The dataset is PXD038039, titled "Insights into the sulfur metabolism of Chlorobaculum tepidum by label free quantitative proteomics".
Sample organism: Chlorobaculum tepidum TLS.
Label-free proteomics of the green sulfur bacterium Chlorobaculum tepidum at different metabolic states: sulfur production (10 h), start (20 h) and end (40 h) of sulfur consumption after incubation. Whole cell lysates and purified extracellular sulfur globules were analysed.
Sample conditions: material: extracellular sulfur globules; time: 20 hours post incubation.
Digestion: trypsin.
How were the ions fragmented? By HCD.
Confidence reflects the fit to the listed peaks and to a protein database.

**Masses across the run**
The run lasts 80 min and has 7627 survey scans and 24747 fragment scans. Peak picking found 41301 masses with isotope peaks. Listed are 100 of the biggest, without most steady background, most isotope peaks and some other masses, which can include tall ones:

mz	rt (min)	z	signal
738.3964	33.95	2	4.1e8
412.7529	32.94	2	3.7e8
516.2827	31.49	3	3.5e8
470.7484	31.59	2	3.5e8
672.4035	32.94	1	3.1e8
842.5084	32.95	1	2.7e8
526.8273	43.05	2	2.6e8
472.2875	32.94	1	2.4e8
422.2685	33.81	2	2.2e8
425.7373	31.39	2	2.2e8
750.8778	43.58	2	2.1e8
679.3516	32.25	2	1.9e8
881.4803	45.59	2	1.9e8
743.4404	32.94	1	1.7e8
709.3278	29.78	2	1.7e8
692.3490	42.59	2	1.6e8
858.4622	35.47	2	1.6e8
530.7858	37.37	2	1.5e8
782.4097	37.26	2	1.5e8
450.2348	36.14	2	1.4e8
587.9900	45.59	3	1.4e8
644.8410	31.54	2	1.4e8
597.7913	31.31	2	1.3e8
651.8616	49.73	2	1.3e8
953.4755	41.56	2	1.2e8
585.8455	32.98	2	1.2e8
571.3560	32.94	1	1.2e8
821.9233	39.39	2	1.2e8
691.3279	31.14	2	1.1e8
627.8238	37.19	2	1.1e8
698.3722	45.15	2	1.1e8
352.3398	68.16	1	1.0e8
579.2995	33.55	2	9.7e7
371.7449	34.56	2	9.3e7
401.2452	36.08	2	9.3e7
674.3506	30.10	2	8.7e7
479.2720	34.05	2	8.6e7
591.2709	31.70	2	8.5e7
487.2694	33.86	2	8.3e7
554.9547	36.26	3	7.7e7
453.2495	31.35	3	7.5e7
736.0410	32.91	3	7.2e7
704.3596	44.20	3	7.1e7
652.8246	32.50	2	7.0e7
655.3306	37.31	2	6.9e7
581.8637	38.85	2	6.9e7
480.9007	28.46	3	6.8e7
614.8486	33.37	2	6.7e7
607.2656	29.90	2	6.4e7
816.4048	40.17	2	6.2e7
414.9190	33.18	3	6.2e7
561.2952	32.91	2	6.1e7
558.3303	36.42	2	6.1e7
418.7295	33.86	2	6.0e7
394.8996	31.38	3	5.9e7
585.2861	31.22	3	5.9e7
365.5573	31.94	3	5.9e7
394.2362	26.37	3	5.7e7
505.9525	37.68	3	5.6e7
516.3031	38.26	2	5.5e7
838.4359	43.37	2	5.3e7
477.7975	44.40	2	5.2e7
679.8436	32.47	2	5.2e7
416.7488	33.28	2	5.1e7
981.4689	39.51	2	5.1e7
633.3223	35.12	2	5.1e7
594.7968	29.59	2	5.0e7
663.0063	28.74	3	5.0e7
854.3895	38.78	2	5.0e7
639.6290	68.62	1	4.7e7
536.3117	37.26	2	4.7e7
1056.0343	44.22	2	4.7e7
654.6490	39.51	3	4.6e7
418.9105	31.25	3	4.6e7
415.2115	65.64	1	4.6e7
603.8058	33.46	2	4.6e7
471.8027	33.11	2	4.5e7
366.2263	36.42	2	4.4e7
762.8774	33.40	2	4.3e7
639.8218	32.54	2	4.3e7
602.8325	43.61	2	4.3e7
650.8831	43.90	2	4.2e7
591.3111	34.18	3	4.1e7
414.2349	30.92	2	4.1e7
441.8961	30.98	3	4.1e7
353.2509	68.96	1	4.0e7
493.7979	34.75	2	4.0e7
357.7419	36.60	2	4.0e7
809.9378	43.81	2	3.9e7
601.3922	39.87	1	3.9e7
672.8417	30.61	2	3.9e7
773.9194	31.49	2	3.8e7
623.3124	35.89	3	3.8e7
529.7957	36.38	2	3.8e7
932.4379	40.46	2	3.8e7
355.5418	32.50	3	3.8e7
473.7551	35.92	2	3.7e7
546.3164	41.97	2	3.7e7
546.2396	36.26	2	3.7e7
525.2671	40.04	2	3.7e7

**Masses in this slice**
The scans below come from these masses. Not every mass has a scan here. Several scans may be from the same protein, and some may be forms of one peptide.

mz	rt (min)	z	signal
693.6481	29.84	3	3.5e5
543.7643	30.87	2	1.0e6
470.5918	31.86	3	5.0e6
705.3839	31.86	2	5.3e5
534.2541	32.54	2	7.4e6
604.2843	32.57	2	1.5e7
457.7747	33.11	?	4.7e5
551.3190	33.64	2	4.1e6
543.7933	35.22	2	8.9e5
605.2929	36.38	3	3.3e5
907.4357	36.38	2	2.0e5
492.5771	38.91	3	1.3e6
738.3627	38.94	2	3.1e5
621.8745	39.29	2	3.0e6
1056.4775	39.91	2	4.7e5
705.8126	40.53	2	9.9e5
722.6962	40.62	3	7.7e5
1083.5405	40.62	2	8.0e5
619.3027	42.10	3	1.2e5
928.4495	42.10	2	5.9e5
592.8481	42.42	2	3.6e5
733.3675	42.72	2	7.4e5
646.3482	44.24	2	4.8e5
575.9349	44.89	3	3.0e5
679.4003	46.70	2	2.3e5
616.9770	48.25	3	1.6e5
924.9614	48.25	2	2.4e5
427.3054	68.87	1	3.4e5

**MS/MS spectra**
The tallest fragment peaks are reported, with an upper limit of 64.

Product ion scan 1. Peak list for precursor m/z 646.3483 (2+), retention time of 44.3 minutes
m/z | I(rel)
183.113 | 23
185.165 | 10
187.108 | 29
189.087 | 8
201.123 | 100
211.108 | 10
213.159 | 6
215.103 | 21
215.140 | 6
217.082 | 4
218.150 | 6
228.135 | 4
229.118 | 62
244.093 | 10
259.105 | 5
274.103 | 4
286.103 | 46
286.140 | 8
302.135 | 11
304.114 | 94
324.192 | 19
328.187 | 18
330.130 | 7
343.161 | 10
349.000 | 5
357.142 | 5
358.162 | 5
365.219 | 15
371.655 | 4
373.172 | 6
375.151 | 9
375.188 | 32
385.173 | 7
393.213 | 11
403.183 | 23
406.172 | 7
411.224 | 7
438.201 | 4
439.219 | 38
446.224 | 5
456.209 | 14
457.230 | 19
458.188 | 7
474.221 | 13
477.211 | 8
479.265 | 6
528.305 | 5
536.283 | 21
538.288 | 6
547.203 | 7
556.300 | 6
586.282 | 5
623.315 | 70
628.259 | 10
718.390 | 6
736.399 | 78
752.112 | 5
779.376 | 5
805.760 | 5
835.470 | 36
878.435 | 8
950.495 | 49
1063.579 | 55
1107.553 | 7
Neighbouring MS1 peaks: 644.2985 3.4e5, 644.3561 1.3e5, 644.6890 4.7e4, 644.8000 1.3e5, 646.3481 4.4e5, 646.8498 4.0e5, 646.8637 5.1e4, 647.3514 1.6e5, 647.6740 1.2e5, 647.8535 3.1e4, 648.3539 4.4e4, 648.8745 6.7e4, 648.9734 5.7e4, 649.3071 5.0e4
Peaks accounted for:
218.150: y2
365.219: y3
479.265: y4
536.283: y5
623.315: y6
736.399: y7
835.470: y8
950.495: y9
1063.579: y10
229.118: b2
457.230: b4
556.300: b5
718.390: y7-18
211.108: b2-18
324.192: b3-18
439.219: b4-18
538.288: b5-18
201.123: a2
528.305: a5
185.165: internal VL-28
187.108: internal DV-28
213.159: internal VL
215.103: internal DV
259.105: internal SGN
328.187: internal VLD
406.172: internal SGNF
Candidates:
* EVLDVLSGNFAK (prob. 0.99)
Protein: Molybdenum ABC transporter, periplasmic molybdenum-binding protein (modA-2, Q8KC81)

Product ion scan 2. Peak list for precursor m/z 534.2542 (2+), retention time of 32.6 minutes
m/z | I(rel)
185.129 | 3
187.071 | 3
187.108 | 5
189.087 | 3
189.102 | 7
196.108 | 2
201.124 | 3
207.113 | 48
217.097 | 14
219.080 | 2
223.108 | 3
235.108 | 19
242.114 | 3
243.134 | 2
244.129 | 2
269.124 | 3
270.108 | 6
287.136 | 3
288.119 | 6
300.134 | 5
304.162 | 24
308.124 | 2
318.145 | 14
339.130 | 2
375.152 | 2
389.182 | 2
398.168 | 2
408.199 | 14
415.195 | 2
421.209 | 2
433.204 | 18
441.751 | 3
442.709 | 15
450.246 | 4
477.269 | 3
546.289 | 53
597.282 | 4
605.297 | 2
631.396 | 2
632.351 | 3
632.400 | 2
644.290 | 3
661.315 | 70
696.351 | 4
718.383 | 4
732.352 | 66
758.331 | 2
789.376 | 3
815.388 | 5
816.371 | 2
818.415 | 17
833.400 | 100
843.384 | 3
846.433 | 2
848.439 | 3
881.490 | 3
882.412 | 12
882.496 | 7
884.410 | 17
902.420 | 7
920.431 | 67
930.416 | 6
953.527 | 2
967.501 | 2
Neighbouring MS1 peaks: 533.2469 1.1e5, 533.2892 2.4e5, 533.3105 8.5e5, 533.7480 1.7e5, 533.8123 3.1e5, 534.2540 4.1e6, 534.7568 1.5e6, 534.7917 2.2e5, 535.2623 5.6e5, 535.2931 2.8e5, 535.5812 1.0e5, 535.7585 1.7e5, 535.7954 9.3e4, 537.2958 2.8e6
Peaks accounted for:
304.162: y2
433.204: y3
546.289: y4
661.315: y5
732.352: y6
833.400: y7
920.431: y8
235.108: b2
287.136: y2-17
415.195: y3-18
644.290: y5-17
815.388: y7-18
816.371: y7-17
408.199: y7-18^2+
902.420: y8-18
217.097: b2-18
318.145: b3-18
389.182: b4-18
207.113: a2
187.071: internal AD
189.087: internal ST
243.134: internal LE
270.108: internal TAD-18
288.119: internal TAD
375.152: internal STAD
Candidates:
* FSTADLEER (prob. 0.99)
Protein: Polyphosphate kinase-2-related domain-containing protein (CT1082, Q8KDG8)

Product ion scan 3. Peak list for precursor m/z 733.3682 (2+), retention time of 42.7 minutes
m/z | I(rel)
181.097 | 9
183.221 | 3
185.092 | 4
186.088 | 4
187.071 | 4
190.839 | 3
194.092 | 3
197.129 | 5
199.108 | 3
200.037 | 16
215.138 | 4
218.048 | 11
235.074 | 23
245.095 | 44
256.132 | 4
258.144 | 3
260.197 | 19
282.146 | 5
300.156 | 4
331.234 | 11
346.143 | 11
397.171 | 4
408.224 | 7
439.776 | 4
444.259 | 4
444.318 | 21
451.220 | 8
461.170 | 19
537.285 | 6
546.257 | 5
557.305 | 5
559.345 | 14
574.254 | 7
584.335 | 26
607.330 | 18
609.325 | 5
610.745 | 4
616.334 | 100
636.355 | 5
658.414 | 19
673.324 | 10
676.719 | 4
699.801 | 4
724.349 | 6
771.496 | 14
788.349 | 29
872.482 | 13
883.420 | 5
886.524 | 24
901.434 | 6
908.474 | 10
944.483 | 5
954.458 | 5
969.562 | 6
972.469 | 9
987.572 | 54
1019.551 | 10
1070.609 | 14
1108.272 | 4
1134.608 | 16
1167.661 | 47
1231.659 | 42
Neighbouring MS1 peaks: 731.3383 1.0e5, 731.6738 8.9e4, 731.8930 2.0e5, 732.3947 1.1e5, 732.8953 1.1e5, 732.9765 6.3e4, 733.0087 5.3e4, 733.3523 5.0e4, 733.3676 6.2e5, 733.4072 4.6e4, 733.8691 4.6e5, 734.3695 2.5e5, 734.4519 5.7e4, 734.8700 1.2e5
Peaks accounted for:
260.197: y2
331.234: y3
444.318: y4
559.345: y5
658.414: y6
771.496: y7
886.524: y8
987.572: y9
1134.608: y10
1231.659: y11
616.334: y11^2+
235.074: b2
969.562: y9-18
1070.609: y10-64
1167.661: y11-64
584.335: y11-64^2+
607.330: y11-18^2+
245.095: internal M[Oxidation]P
300.156: internal DLA
346.143: internal PM[Oxidation]T
461.170: internal PM[Oxidation]TD
574.254: internal PM[Oxidation]TDI
673.324: internal PM[Oxidation]TDIV
Candidates:
* SM[Oxidation]PM[Oxidation]TDIVDLALK (prob. 0.99)
Protein: Citrate lyase, subunit1 (CT1089, Q8KDG1)

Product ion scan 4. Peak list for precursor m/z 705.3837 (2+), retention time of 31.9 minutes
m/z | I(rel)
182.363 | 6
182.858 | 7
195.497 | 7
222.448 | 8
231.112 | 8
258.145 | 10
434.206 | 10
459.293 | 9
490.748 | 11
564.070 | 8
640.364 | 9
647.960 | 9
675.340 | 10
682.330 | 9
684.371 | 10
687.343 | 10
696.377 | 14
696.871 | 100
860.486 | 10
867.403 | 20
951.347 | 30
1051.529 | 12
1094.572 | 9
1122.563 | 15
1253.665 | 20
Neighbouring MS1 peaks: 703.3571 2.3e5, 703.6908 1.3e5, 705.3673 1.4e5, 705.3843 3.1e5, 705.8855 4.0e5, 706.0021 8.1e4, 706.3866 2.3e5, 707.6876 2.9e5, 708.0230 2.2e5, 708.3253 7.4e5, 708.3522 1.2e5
Peaks accounted for:
1253.665: y13
682.330: b7
867.403: b9
434.206: b9^2+
490.748: b10^2+
1051.529: b11
1122.563: b12
1094.572: a12
696.377: p-18^2+
696.871: p-17^2+
Candidates:
* RGGPNEAQGLAAIR (prob. 0.90)
Protein: Citrate lyase, subunit1 (CT1089, Q8KDG1)

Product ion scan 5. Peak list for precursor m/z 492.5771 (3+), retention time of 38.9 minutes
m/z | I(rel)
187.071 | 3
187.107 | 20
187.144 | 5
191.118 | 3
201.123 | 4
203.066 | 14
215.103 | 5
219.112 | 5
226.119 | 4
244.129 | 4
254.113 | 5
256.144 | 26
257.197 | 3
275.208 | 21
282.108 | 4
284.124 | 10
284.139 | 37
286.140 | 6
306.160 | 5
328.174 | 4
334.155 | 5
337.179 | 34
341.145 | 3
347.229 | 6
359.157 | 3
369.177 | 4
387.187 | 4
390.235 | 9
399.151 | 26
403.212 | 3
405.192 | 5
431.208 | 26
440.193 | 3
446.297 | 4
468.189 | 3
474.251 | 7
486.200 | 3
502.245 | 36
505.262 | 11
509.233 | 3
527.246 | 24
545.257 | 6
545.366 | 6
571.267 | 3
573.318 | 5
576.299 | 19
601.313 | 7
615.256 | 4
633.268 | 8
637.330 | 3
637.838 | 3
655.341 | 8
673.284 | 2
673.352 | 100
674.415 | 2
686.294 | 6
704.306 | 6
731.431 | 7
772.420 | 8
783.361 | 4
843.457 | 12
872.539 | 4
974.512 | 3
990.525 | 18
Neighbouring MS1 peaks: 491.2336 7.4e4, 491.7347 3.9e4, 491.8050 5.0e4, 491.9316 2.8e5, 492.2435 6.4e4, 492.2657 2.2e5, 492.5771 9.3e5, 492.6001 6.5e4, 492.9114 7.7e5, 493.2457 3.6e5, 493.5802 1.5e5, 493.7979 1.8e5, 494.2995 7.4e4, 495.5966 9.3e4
Peaks accounted for:
275.208: y2
390.235: y3
505.262: y4
576.299: y5
673.352: y6
337.179: y6^2+
772.420: y7
843.457: y8
990.525: y9
637.330: y11^2+
203.066: b2
486.200: b4
633.268: b5
704.306: b6
257.197: y2-18
187.107: y3-17^2+
244.129: y4-18^2+
655.341: y6-18
328.174: y6-18^2+
282.108: b3-18
468.189: b4-18
615.256: b5-18
686.294: b6-18
187.071: internal AD
191.118: internal FA-28
219.112: internal FA
256.144: internal PW-28
284.124: internal PAD
284.139: internal PW
306.160: internal WF-28
334.155: internal WF
359.157: internal DDK
399.151: internal PADD
405.192: internal WFA
431.208: internal PWF
502.245: internal PWFA
527.246: internal PADDK
601.313: internal PWFAV
637.838: y11^2+ iso1
Candidates:
* DSPWFAVPADDKK (prob. 0.99)
Protein: Polyphosphate kinase-2-related domain-containing protein (CT1082, Q8KDG8)

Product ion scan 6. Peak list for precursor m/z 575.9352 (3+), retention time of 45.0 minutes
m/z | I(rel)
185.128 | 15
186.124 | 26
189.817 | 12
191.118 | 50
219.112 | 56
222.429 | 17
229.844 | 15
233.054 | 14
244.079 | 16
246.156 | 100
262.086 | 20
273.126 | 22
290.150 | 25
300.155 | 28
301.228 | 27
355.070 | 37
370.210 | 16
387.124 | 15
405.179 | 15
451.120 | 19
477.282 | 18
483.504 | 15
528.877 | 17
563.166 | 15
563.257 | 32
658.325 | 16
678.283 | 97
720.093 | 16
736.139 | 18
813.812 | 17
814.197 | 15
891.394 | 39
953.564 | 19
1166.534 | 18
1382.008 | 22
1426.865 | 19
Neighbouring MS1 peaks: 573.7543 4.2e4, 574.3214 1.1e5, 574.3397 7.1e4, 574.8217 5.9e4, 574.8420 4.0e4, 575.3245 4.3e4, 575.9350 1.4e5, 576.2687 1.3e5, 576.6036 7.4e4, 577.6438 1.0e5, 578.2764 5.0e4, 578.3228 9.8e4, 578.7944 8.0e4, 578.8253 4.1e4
Peaks accounted for:
246.156: y2
563.257: y4
678.283: y5
891.394: y7
219.112: b2
290.150: b3
273.126: y4-18^2+
191.118: a2
185.128: internal AL
262.086: internal M[Oxidation]N
300.155: internal ALD
Candidates:
* FAALDAVM[Oxidation]NVDW[Oxidation]DAR (prob. 0.40)
Protein: Citrate lyase, subunit1 (CT1089, Q8KDG1), if the peptide is right

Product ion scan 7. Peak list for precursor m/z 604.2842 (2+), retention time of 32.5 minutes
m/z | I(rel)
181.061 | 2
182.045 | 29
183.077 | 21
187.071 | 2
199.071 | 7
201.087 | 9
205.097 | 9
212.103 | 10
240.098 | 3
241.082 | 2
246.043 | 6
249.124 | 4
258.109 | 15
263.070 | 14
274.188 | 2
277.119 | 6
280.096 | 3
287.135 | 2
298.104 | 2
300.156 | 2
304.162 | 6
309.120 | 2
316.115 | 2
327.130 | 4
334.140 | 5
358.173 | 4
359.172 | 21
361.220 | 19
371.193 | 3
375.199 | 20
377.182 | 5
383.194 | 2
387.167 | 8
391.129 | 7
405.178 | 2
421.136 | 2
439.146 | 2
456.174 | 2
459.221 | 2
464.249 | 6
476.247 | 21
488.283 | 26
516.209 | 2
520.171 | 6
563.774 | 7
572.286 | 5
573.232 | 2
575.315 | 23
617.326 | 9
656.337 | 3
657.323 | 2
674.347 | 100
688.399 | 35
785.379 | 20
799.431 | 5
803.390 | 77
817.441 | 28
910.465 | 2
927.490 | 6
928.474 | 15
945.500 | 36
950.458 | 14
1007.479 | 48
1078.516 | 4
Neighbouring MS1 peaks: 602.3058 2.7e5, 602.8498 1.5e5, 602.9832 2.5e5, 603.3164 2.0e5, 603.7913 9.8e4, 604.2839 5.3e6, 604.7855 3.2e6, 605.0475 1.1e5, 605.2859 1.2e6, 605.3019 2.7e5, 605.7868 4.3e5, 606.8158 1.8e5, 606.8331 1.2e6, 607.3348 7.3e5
Peaks accounted for:
304.162: y2
375.199: y3
488.283: y4
617.326: y5
674.347: y6
803.390: y7
950.458: y8
1007.479: y9
1078.516: y10
201.087: b2
258.109: b3
405.178: b4
287.135: y2-17
358.173: y3-17
656.337: y6-18
657.323: y6-17
785.379: y7-18
183.077: b2-18
240.098: b3-18
387.167: b4-18
516.209: b5-18
573.232: b6-18
377.182: a4
187.071: internal EG
205.097: internal GF
249.124: internal FE-28
277.119: internal FE
298.104: internal EGE-18
300.156: internal GEI
316.115: internal EGE
334.140: internal GFE
371.193: internal GEIA
Candidates:
* EAGFEGEIAER (prob. 0.99)
Protein: Citrate lyase, subunit1 (CT1089, Q8KDG1)

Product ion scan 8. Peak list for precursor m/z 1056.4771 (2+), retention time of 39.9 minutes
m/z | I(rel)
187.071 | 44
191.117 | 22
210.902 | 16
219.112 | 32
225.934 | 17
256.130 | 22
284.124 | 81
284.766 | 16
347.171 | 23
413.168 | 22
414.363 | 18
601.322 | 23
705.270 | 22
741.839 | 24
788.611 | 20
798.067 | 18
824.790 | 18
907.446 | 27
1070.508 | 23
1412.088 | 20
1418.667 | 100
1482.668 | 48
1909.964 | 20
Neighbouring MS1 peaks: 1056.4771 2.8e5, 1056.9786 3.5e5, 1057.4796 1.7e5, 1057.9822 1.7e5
Peaks accounted for:
907.446: y7
1070.508: y8
1482.668: y12
741.839: y12^2+
219.112: b2
347.171: b3
601.322: y5-64
1418.667: y12-64
191.117: a2
284.124: internal PGE
413.168: internal EPGE
705.270: internal PGEEYE
Candidates:
* FAQPGEPGEEYELEM[Oxidation]ELK (prob. 0.90)
Protein: GTPase Obg (obg, Q8KAF0)

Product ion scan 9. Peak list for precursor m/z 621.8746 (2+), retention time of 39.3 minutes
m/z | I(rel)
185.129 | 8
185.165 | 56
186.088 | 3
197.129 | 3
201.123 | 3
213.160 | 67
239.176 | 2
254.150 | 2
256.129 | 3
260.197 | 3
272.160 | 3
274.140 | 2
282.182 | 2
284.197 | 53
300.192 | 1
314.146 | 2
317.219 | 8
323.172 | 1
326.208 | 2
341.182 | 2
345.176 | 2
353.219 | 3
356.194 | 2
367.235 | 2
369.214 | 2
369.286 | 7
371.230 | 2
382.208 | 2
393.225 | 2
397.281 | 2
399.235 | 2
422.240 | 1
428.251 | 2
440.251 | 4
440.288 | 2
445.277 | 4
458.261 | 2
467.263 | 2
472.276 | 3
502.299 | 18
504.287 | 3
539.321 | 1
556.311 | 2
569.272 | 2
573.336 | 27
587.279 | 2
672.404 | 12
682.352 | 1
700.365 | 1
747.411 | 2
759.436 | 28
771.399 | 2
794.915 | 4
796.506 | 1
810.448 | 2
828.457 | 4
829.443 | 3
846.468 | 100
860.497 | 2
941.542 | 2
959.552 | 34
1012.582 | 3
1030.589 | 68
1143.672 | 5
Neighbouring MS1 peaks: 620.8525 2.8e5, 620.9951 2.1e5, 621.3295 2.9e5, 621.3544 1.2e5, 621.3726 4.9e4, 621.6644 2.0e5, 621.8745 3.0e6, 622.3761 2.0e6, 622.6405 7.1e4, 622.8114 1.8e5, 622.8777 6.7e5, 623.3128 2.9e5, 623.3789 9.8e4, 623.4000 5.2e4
Peaks accounted for:
260.197: y2
317.219: y3
445.277: y4
502.299: y5
573.336: y6
672.404: y7
759.436: y8
846.468: y9
959.552: y10
1030.589: y11
1143.672: y12
213.160: b2
284.197: b3
397.281: b4
300.192: y3-17
428.251: y4-17
556.311: y6-17
828.457: y9-18
829.443: y9-17
941.542: y10-18
1012.582: y11-18
185.165: a2
369.286: a4
185.129: internal LA
186.088: internal GQ
201.123: internal IS
254.150: internal AIS-18
256.129: internal SSV-18
272.160: internal AIS
274.140: internal SSV
314.146: internal AGQG
345.176: internal SSVA
356.194: internal VAGQ
Candidates:
* VLAISSVAGQGLK (prob. 0.99)
Protein: GTPase Obg (obg, Q8KAF0)

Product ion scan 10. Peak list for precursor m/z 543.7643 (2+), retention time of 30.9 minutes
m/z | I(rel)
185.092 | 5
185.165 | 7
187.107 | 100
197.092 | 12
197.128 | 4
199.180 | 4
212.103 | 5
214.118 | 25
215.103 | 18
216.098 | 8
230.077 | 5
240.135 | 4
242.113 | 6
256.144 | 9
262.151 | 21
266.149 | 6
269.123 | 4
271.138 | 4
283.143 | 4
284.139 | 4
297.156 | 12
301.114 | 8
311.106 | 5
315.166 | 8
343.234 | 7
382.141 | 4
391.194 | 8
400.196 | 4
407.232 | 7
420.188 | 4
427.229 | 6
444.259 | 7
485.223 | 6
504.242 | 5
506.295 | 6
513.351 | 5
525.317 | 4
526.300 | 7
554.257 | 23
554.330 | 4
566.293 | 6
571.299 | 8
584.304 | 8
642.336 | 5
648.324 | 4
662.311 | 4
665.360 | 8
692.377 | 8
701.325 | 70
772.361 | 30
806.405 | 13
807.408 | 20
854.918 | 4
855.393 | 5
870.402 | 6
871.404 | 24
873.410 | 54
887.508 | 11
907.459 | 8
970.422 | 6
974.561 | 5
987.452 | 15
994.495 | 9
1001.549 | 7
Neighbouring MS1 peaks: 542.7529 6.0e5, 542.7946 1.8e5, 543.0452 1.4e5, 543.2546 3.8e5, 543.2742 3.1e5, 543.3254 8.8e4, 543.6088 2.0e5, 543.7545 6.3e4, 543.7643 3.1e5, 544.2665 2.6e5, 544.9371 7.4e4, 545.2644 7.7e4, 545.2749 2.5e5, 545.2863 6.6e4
Peaks accounted for:
262.151: y2
391.194: y3
554.257: y4
701.325: y5
772.361: y6
873.410: y7
987.452: y8
214.118: b2
315.166: b3
855.393: y7-18
970.422: y8-17
485.223: y8-18^2+
197.092: b2-17
297.156: b3-18
216.098: internal NT
Candidates:
* VNTAFYESR (prob. 0.99)
Protein: Orotidine-5'-phosphate decarboxylase (pyrF, Q8KG39)

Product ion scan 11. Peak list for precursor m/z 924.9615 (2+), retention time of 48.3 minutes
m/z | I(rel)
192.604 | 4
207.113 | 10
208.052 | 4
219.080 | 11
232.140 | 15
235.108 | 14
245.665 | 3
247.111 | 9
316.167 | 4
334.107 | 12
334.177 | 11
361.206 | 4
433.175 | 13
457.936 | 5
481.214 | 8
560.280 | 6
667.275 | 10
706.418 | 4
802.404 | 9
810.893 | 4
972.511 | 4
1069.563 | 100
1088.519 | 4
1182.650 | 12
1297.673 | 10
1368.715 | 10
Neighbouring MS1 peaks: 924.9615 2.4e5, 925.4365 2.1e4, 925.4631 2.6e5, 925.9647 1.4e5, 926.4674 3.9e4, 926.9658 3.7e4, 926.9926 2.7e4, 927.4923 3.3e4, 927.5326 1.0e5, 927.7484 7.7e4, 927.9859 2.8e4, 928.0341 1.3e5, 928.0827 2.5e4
Peaks accounted for:
232.140: y2
560.280: y6
802.404: y8
972.511: y10
1069.563: y11
1182.650: y12
1297.673: y13
1368.715: y14
235.108: b2
334.177: b3
481.214: b4
667.275: b6
316.167: b3-18
207.113: a2
219.080: internal M[Oxidation]A
247.111: internal VM[Oxidation]
334.107: internal M[Oxidation]AD
433.175: internal VM[Oxidation]AD
Candidates:
* SFVM[Oxidation]ADIPGIIEGAAEGR (prob. 0.99)
Protein: GTPase Obg (obg, Q8KAF0)

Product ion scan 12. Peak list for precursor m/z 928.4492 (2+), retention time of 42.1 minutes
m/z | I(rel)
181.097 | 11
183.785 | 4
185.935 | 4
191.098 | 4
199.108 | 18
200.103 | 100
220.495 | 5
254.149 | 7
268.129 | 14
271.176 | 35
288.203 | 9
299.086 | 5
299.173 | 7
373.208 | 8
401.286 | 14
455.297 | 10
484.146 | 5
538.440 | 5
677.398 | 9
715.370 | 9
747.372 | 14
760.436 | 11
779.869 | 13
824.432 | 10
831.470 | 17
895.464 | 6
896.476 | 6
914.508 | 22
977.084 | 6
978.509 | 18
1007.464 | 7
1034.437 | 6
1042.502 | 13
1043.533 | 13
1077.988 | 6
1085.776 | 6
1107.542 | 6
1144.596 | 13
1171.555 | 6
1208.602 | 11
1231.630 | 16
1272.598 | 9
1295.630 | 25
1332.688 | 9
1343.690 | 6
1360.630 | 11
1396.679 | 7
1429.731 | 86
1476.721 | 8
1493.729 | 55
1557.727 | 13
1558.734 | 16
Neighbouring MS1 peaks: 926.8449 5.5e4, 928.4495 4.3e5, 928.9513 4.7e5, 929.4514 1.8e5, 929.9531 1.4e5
Peaks accounted for:
288.203: y2
401.286: y3
677.398: y5
824.432: y6
895.464: y7
1042.502: y8
1171.555: y9
1272.598: y10
1557.727: y13
200.103: b3
299.173: b4
271.176: y2-17
760.436: y6-64
831.470: y7-64
978.509: y8-64
1208.602: y10-64
1295.630: y11-64
1396.679: y12-64
1493.729: y13-64
1558.734: y13 iso1
Candidates:
* AGAVPTSTEM[Oxidation]AM[Oxidation]FELLR (prob. 0.99)
Protein: Hydrolase, isochorismatase family (CT1677, Q8KBV5)

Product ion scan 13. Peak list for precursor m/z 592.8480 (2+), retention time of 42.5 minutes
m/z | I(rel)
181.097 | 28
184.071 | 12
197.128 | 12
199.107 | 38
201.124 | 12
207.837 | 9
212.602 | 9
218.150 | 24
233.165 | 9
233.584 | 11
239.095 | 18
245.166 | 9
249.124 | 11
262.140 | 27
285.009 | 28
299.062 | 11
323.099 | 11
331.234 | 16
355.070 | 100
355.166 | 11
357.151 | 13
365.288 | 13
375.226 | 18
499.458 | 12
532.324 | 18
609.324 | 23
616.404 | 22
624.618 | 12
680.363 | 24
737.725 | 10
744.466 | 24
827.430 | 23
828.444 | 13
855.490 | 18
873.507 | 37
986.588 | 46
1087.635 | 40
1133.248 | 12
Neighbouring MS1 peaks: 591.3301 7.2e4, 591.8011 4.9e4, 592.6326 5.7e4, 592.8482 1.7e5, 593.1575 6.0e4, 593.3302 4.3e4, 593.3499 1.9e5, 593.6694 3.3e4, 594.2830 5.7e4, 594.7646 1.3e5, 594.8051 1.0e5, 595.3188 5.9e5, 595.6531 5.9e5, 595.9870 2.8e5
Peaks accounted for:
218.150: y2
331.234: y3
616.404: y6
744.466: y7
873.507: y8
986.588: y9
1087.635: y10
199.107: b2
201.124: y2-17
855.490: y8-18
181.097: b2-18
Candidates:
* PTIEQLTALAK (prob. 0.99)
Protein: Citrate lyase, subunit1 (CT1089, Q8KDG1)

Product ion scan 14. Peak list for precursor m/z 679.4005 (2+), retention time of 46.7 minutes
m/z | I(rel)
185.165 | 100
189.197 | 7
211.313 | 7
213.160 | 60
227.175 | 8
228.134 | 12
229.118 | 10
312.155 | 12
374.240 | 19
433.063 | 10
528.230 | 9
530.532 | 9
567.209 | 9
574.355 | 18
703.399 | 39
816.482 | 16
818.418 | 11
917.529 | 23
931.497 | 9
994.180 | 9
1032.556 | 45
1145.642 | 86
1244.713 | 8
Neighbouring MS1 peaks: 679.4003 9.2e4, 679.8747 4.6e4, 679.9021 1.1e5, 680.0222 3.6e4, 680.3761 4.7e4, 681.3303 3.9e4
Peaks accounted for:
374.240: y3
574.355: y5
703.399: y6
816.482: y7
917.529: y8
1032.556: y9
1145.642: y10
1244.713: y11
213.160: b2
185.165: a2
228.134: internal LN
229.118: internal LD
Candidates:
* IVLDTLESLNLK (prob. 0.99)
Protein: Polyphosphate kinase-2-related domain-containing protein (CT1082, Q8KDG8)

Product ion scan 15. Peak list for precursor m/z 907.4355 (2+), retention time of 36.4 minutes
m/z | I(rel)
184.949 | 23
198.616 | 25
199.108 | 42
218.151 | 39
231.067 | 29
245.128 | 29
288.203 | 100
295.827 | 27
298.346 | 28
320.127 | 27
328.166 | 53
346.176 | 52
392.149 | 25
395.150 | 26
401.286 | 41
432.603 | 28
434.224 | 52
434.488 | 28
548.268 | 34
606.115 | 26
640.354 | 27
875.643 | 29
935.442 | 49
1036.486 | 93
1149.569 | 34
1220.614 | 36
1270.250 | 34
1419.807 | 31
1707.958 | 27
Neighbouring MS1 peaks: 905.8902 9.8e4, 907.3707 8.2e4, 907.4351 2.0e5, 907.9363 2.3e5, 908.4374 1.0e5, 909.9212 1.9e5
Peaks accounted for:
218.151: y2
434.224: y4
548.268: y5
935.442: y10
1036.486: y11
1149.569: y12
1220.614: y13
199.108: b2
346.176: b3
328.166: b3-18
245.128: internal PF
320.127: internal TM[Oxidation]A
Candidates:
* TPFTM[Oxidation]ALTSTGAANSEAK (prob. 0.99)
Protein: Molybdenum ABC transporter, periplasmic molybdenum-binding protein (modA-2, Q8KC81)

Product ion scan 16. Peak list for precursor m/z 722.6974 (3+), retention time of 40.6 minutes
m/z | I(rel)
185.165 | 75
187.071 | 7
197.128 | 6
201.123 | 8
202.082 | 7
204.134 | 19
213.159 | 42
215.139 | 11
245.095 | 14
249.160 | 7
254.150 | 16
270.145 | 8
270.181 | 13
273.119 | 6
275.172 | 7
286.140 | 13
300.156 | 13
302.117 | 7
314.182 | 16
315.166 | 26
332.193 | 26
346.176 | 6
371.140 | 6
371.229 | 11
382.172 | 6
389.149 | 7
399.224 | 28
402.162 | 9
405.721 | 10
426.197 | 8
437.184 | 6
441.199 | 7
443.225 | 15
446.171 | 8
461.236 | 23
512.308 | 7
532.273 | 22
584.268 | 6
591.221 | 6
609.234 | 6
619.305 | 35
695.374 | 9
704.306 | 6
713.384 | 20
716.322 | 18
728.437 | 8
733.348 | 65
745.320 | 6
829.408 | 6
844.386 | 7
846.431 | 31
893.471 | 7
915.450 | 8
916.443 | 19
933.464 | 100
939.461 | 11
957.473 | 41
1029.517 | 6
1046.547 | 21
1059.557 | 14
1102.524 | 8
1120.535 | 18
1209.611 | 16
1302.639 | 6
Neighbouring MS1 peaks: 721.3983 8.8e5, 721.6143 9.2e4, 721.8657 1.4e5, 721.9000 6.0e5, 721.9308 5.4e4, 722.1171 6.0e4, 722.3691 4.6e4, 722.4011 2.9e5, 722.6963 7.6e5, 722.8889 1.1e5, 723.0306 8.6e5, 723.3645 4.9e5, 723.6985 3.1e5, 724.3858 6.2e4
Peaks accounted for:
204.134: y2
332.193: y3
461.236: y4
532.273: y5
619.305: y6
733.348: y7
846.431: y8
933.464: y9
1046.547: y10
1209.611: y11
213.159: b2
270.181: b3
399.224: b4
512.308: b5
713.384: b8
957.473: b10
1120.535: b11
314.182: y3-18
315.166: y3-17
443.225: y4-18
716.322: y7-17
829.408: y8-17
915.450: y9-18
916.443: y9-17
1029.517: y10-17
695.374: b8-18
893.471: b10-64
939.461: b10-18
1102.524: b11-18
1302.639: b13-18
185.165: a2
371.229: a4
187.071: internal GE
201.123: internal LS
202.082: internal NS
245.095: internal PM[Oxidation]
273.119: internal NSA
286.140: internal VGE
300.156: internal GEI
302.117: internal GPM[Oxidation]
389.149: internal SGPM[Oxidation]
402.162: internal NSAE
Candidates:
* LVGEIGSGPM[Oxidation]YLSINSAEQGK (prob. 0.99)
Protein: Acyloxyacyl hydrolase (CT2270, Q8KA97)

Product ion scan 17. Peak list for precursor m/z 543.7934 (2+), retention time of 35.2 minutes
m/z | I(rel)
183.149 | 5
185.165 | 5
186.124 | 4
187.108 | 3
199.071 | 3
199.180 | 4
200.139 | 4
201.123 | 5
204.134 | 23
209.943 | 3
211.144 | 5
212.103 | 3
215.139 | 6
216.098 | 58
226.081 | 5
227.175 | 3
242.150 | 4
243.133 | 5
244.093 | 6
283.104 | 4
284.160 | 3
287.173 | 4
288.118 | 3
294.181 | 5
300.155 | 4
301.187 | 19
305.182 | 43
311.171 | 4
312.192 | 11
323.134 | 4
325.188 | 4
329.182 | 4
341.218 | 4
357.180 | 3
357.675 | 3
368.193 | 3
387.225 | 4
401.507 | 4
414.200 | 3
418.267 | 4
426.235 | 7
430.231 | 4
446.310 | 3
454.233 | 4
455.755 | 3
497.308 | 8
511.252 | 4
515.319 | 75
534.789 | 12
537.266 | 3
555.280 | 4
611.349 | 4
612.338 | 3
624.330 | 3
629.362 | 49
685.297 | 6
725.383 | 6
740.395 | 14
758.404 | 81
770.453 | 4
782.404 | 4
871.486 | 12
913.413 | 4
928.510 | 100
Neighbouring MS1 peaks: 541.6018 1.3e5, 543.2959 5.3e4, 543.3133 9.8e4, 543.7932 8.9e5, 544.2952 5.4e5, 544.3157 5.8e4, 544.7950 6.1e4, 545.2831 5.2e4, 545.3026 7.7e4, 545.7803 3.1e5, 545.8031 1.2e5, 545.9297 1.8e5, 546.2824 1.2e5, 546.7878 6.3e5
Peaks accounted for:
204.134: y2
305.182: y3
418.267: y4
515.319: y5
629.362: y6
758.404: y7
871.486: y8
928.510: y9
216.098: b3
329.182: b4
782.404: b8
186.124: y2-18
187.108: y2-17
287.173: y3-18
497.308: y5-18
611.349: y6-18
612.338: y6-17
740.395: y7-18
455.755: y9-18^2+
311.171: b4-18
301.187: a4
534.789: p-18^2+
183.149: internal PL-28
211.144: internal PL
212.103: internal NP
215.139: internal LT
226.081: internal EN-18
242.150: internal AGL
243.133: internal LE
244.093: internal EN
294.181: internal PLT-18
300.155: internal GLE
312.192: internal PLT
325.188: internal NPL
357.180: internal LEN
414.200: internal GLEN
426.235: internal NPLT
454.233: internal LENP
Candidates:
* SAGLENPLTGK (prob. 0.99)
Protein: Molybdenum ABC transporter, periplasmic molybdenum-binding protein (modA-2, Q8KC81)

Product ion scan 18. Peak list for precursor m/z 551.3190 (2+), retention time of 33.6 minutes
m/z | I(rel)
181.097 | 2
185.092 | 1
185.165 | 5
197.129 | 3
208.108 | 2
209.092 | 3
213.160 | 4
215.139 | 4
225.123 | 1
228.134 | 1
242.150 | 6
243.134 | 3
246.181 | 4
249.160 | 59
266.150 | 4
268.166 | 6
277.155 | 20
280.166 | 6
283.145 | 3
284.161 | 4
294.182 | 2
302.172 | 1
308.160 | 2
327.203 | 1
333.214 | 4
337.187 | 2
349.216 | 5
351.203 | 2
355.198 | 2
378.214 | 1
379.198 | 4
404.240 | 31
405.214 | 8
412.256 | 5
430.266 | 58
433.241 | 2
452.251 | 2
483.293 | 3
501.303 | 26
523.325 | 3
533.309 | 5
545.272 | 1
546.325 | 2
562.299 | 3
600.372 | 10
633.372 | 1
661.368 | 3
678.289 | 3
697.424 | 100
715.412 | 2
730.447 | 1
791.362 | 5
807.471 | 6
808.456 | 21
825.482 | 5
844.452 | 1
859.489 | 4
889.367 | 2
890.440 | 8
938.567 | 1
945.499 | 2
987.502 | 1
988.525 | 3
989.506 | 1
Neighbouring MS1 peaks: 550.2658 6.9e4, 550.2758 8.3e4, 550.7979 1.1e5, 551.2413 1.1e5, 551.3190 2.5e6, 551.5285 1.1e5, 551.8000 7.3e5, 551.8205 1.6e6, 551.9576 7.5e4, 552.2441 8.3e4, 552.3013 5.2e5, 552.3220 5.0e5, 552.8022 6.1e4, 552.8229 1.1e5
Peaks accounted for:
246.181: y2
333.214: y3
430.266: y4
501.303: y5
600.372: y6
697.424: y7
349.216: y7^2+
825.482: y8
938.567: y9
277.155: b2
405.214: b3
412.256: y4-18
483.293: y5-18
242.150: y5-18^2+
807.471: y8-18
808.456: y8-17
404.240: y8-18^2+
249.160: a2
185.092: internal PS
197.129: internal PV
266.150: internal PSV-18
268.166: internal PVA
284.161: internal PSV
355.198: internal VAPS
452.251: internal PVAPS
Candidates:
* YLQPVAPSVK (prob. 0.99)
Protein: Acyloxyacyl hydrolase (CT2270, Q8KA97)
Looks chimeric with: IEEALLGTQK, charge 2, m/z 551.31; its peaks: b2 243.134, y4 433.241, y5 546.325, y7 730.447, y8 859.489

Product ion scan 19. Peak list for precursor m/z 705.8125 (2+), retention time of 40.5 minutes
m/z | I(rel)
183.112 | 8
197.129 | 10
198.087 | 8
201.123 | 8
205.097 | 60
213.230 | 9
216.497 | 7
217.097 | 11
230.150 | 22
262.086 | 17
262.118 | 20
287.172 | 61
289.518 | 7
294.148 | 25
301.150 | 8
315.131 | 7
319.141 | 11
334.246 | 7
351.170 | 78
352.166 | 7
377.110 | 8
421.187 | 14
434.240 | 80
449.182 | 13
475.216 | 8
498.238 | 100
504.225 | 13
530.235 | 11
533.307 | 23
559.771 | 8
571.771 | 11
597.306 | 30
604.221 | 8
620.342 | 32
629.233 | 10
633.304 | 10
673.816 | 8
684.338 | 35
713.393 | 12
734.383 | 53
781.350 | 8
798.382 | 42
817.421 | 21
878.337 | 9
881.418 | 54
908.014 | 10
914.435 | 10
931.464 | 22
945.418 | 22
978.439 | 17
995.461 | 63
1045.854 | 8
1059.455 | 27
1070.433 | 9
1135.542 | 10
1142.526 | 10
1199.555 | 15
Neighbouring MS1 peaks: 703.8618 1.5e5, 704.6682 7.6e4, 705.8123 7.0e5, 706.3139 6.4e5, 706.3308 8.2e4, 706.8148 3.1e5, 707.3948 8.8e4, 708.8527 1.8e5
Peaks accounted for:
294.148: y2
351.170: y3
498.238: y4
597.306: y5
684.338: y6
798.382: y7
945.418: y8
1059.455: y9
530.235: y9^2+
205.097: b2
352.166: b3
230.150: y2-64
287.172: y3-64
434.240: y4-64
533.307: y5-64
620.342: y6-64
734.383: y7-64
781.350: y7-17
881.418: y8-64
995.461: y9-64
1142.526: y10-64
1199.555: y11-64
449.182: b4-17
673.816: p-64^2+
301.150: internal NSV
319.141: internal GFN
Candidates:
* FGFNM[Oxidation]NSVFGM[Oxidation]K (prob. 0.99)
Protein: Acyloxyacyl hydrolase (CT2270, Q8KA97)

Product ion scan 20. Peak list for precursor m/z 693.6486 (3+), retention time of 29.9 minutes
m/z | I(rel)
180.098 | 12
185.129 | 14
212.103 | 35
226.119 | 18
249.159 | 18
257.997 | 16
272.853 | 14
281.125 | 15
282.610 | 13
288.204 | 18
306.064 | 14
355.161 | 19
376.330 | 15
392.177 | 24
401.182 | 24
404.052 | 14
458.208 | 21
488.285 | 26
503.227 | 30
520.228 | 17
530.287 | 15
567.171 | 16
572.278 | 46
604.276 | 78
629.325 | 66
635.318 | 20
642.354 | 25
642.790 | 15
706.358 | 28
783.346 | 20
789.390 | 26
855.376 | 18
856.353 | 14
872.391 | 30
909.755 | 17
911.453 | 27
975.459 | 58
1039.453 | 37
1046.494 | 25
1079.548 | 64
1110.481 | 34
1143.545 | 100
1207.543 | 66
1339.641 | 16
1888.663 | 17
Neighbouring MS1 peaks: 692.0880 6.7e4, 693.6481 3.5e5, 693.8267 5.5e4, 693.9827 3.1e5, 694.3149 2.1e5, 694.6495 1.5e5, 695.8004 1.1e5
Peaks accounted for:
288.204: y2
488.285: y4
1039.453: y9
520.228: y9^2+
1110.481: y10
1207.543: y11
604.276: y11^2+
185.129: b2
503.227: b5
872.391: b9
783.346: b8-18
226.119: internal PAG
355.161: internal PAGE
Candidates:
* IAM[Oxidation]GNPNSAPAGEM[Dioxidation]AMEAIR (prob. 0.25)
* IAM[Oxidation]GNPNSAPAGEMAM[Dioxidation]EAIR (prob. 0.15)
Localization is not certain.
Protein: Molybdenum ABC transporter, periplasmic molybdenum-binding protein (modA-2, Q8KC81), if the peptide is right

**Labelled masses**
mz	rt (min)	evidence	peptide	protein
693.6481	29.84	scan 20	IAM[Oxidation]GNPNSAPAGEM[Dioxidation]AMEAIR (only a guess)	modA-2, if the peptide is right
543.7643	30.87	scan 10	VNTAFYESR	pyrF
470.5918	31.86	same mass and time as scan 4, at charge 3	RGGPNEAQGLAAIR	Citrate lyase, subunit1 (Q8KDG1)
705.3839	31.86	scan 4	RGGPNEAQGLAAIR	Citrate lyase, subunit1 (Q8KDG1)
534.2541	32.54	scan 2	FSTADLEER	Polyphosphate kinase-2-related domain-containing protein (Q8KDG8)
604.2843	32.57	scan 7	EAGFEGEIAER	Citrate lyase, subunit1 (Q8KDG1)
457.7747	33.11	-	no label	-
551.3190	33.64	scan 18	YLQPVAPSVK	Acyloxyacyl hydrolase (Q8KA97)
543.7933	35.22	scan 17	SAGLENPLTGK	modA-2
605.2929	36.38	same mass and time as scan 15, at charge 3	TPFTM[Oxidation]ALTSTGAANSEAK	modA-2
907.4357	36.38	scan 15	TPFTM[Oxidation]ALTSTGAANSEAK	modA-2
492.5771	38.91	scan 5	DSPWFAVPADDKK	Polyphosphate kinase-2-related domain-containing protein (Q8KDG8)
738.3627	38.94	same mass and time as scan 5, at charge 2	DSPWFAVPADDKK	Polyphosphate kinase-2-related domain-containing protein (Q8KDG8)
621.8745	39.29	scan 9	VLAISSVAGQGLK	obg
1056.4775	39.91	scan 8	FAQPGEPGEEYELEM[Oxidation]ELK	obg
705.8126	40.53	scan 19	FGFNM[Oxidation]NSVFGM[Oxidation]K	Acyloxyacyl hydrolase (Q8KA97)
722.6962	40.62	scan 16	LVGEIGSGPM[Oxidation]YLSINSAEQGK	Acyloxyacyl hydrolase (Q8KA97)
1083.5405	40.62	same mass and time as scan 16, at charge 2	LVGEIGSGPM[Oxidation]YLSINSAEQGK	Acyloxyacyl hydrolase (Q8KA97)
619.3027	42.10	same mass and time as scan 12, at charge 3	AGAVPTSTEM[Oxidation]AM[Oxidation]FELLR	Hydrolase, isochorismatase family (Q8KBV5)
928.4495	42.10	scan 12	AGAVPTSTEM[Oxidation]AM[Oxidation]FELLR	Hydrolase, isochorismatase family (Q8KBV5)
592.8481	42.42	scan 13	PTIEQLTALAK	Citrate lyase, subunit1 (Q8KDG1)
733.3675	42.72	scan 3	SM[Oxidation]PM[Oxidation]TDIVDLALK	Citrate lyase, subunit1 (Q8KDG1)
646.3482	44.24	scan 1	EVLDVLSGNFAK	modA-2
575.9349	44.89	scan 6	FAALDAVM[Oxidation]NVDW[Oxidation]DAR (only a guess)	Citrate lyase, subunit1 (Q8KDG1), if the peptide is right
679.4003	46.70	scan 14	IVLDTLESLNLK	Polyphosphate kinase-2-related domain-containing protein (Q8KDG8)
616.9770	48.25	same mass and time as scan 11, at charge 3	SFVM[Oxidation]ADIPGIIEGAAEGR	obg
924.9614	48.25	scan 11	SFVM[Oxidation]ADIPGIIEGAAEGR	obg
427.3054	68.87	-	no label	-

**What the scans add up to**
- Scans 1, 15 and 17: 3 peptides of Molybdenum ABC transporter, periplasmic molybdenum-binding protein (modA-2, Q8KC81). These scans cover residues 36-47, 149-159 and 208-225 of its 248 residues. Scan 20 may belong here too.
- Scans 2, 5 and 14: 3 peptides of Polyphosphate kinase-2-related domain-containing protein (CT1082, Q8KDG8). These scans cover residues 207-215, 236-248 and 257-268 of its 294 residues.
- Scans 3, 4, 7 and 13: 4 peptides of Citrate lyase, subunit1 (CT1089, Q8KDG1). These scans cover residues 146-167, 357-370 and 385-397 of its 398 residues. Scan 6 may belong here too.
- Scans 8, 9 and 11: 3 peptides of GTPase Obg (obg, Q8KAF0). These scans cover residues 140-157, 208-225 and 300-312 of its 335 residues.
- Scans 16, 18 and 19: 3 peptides of Acyloxyacyl hydrolase (CT2270, Q8KA97). These scans cover residues 66-77 and 111-141 of its 198 residues.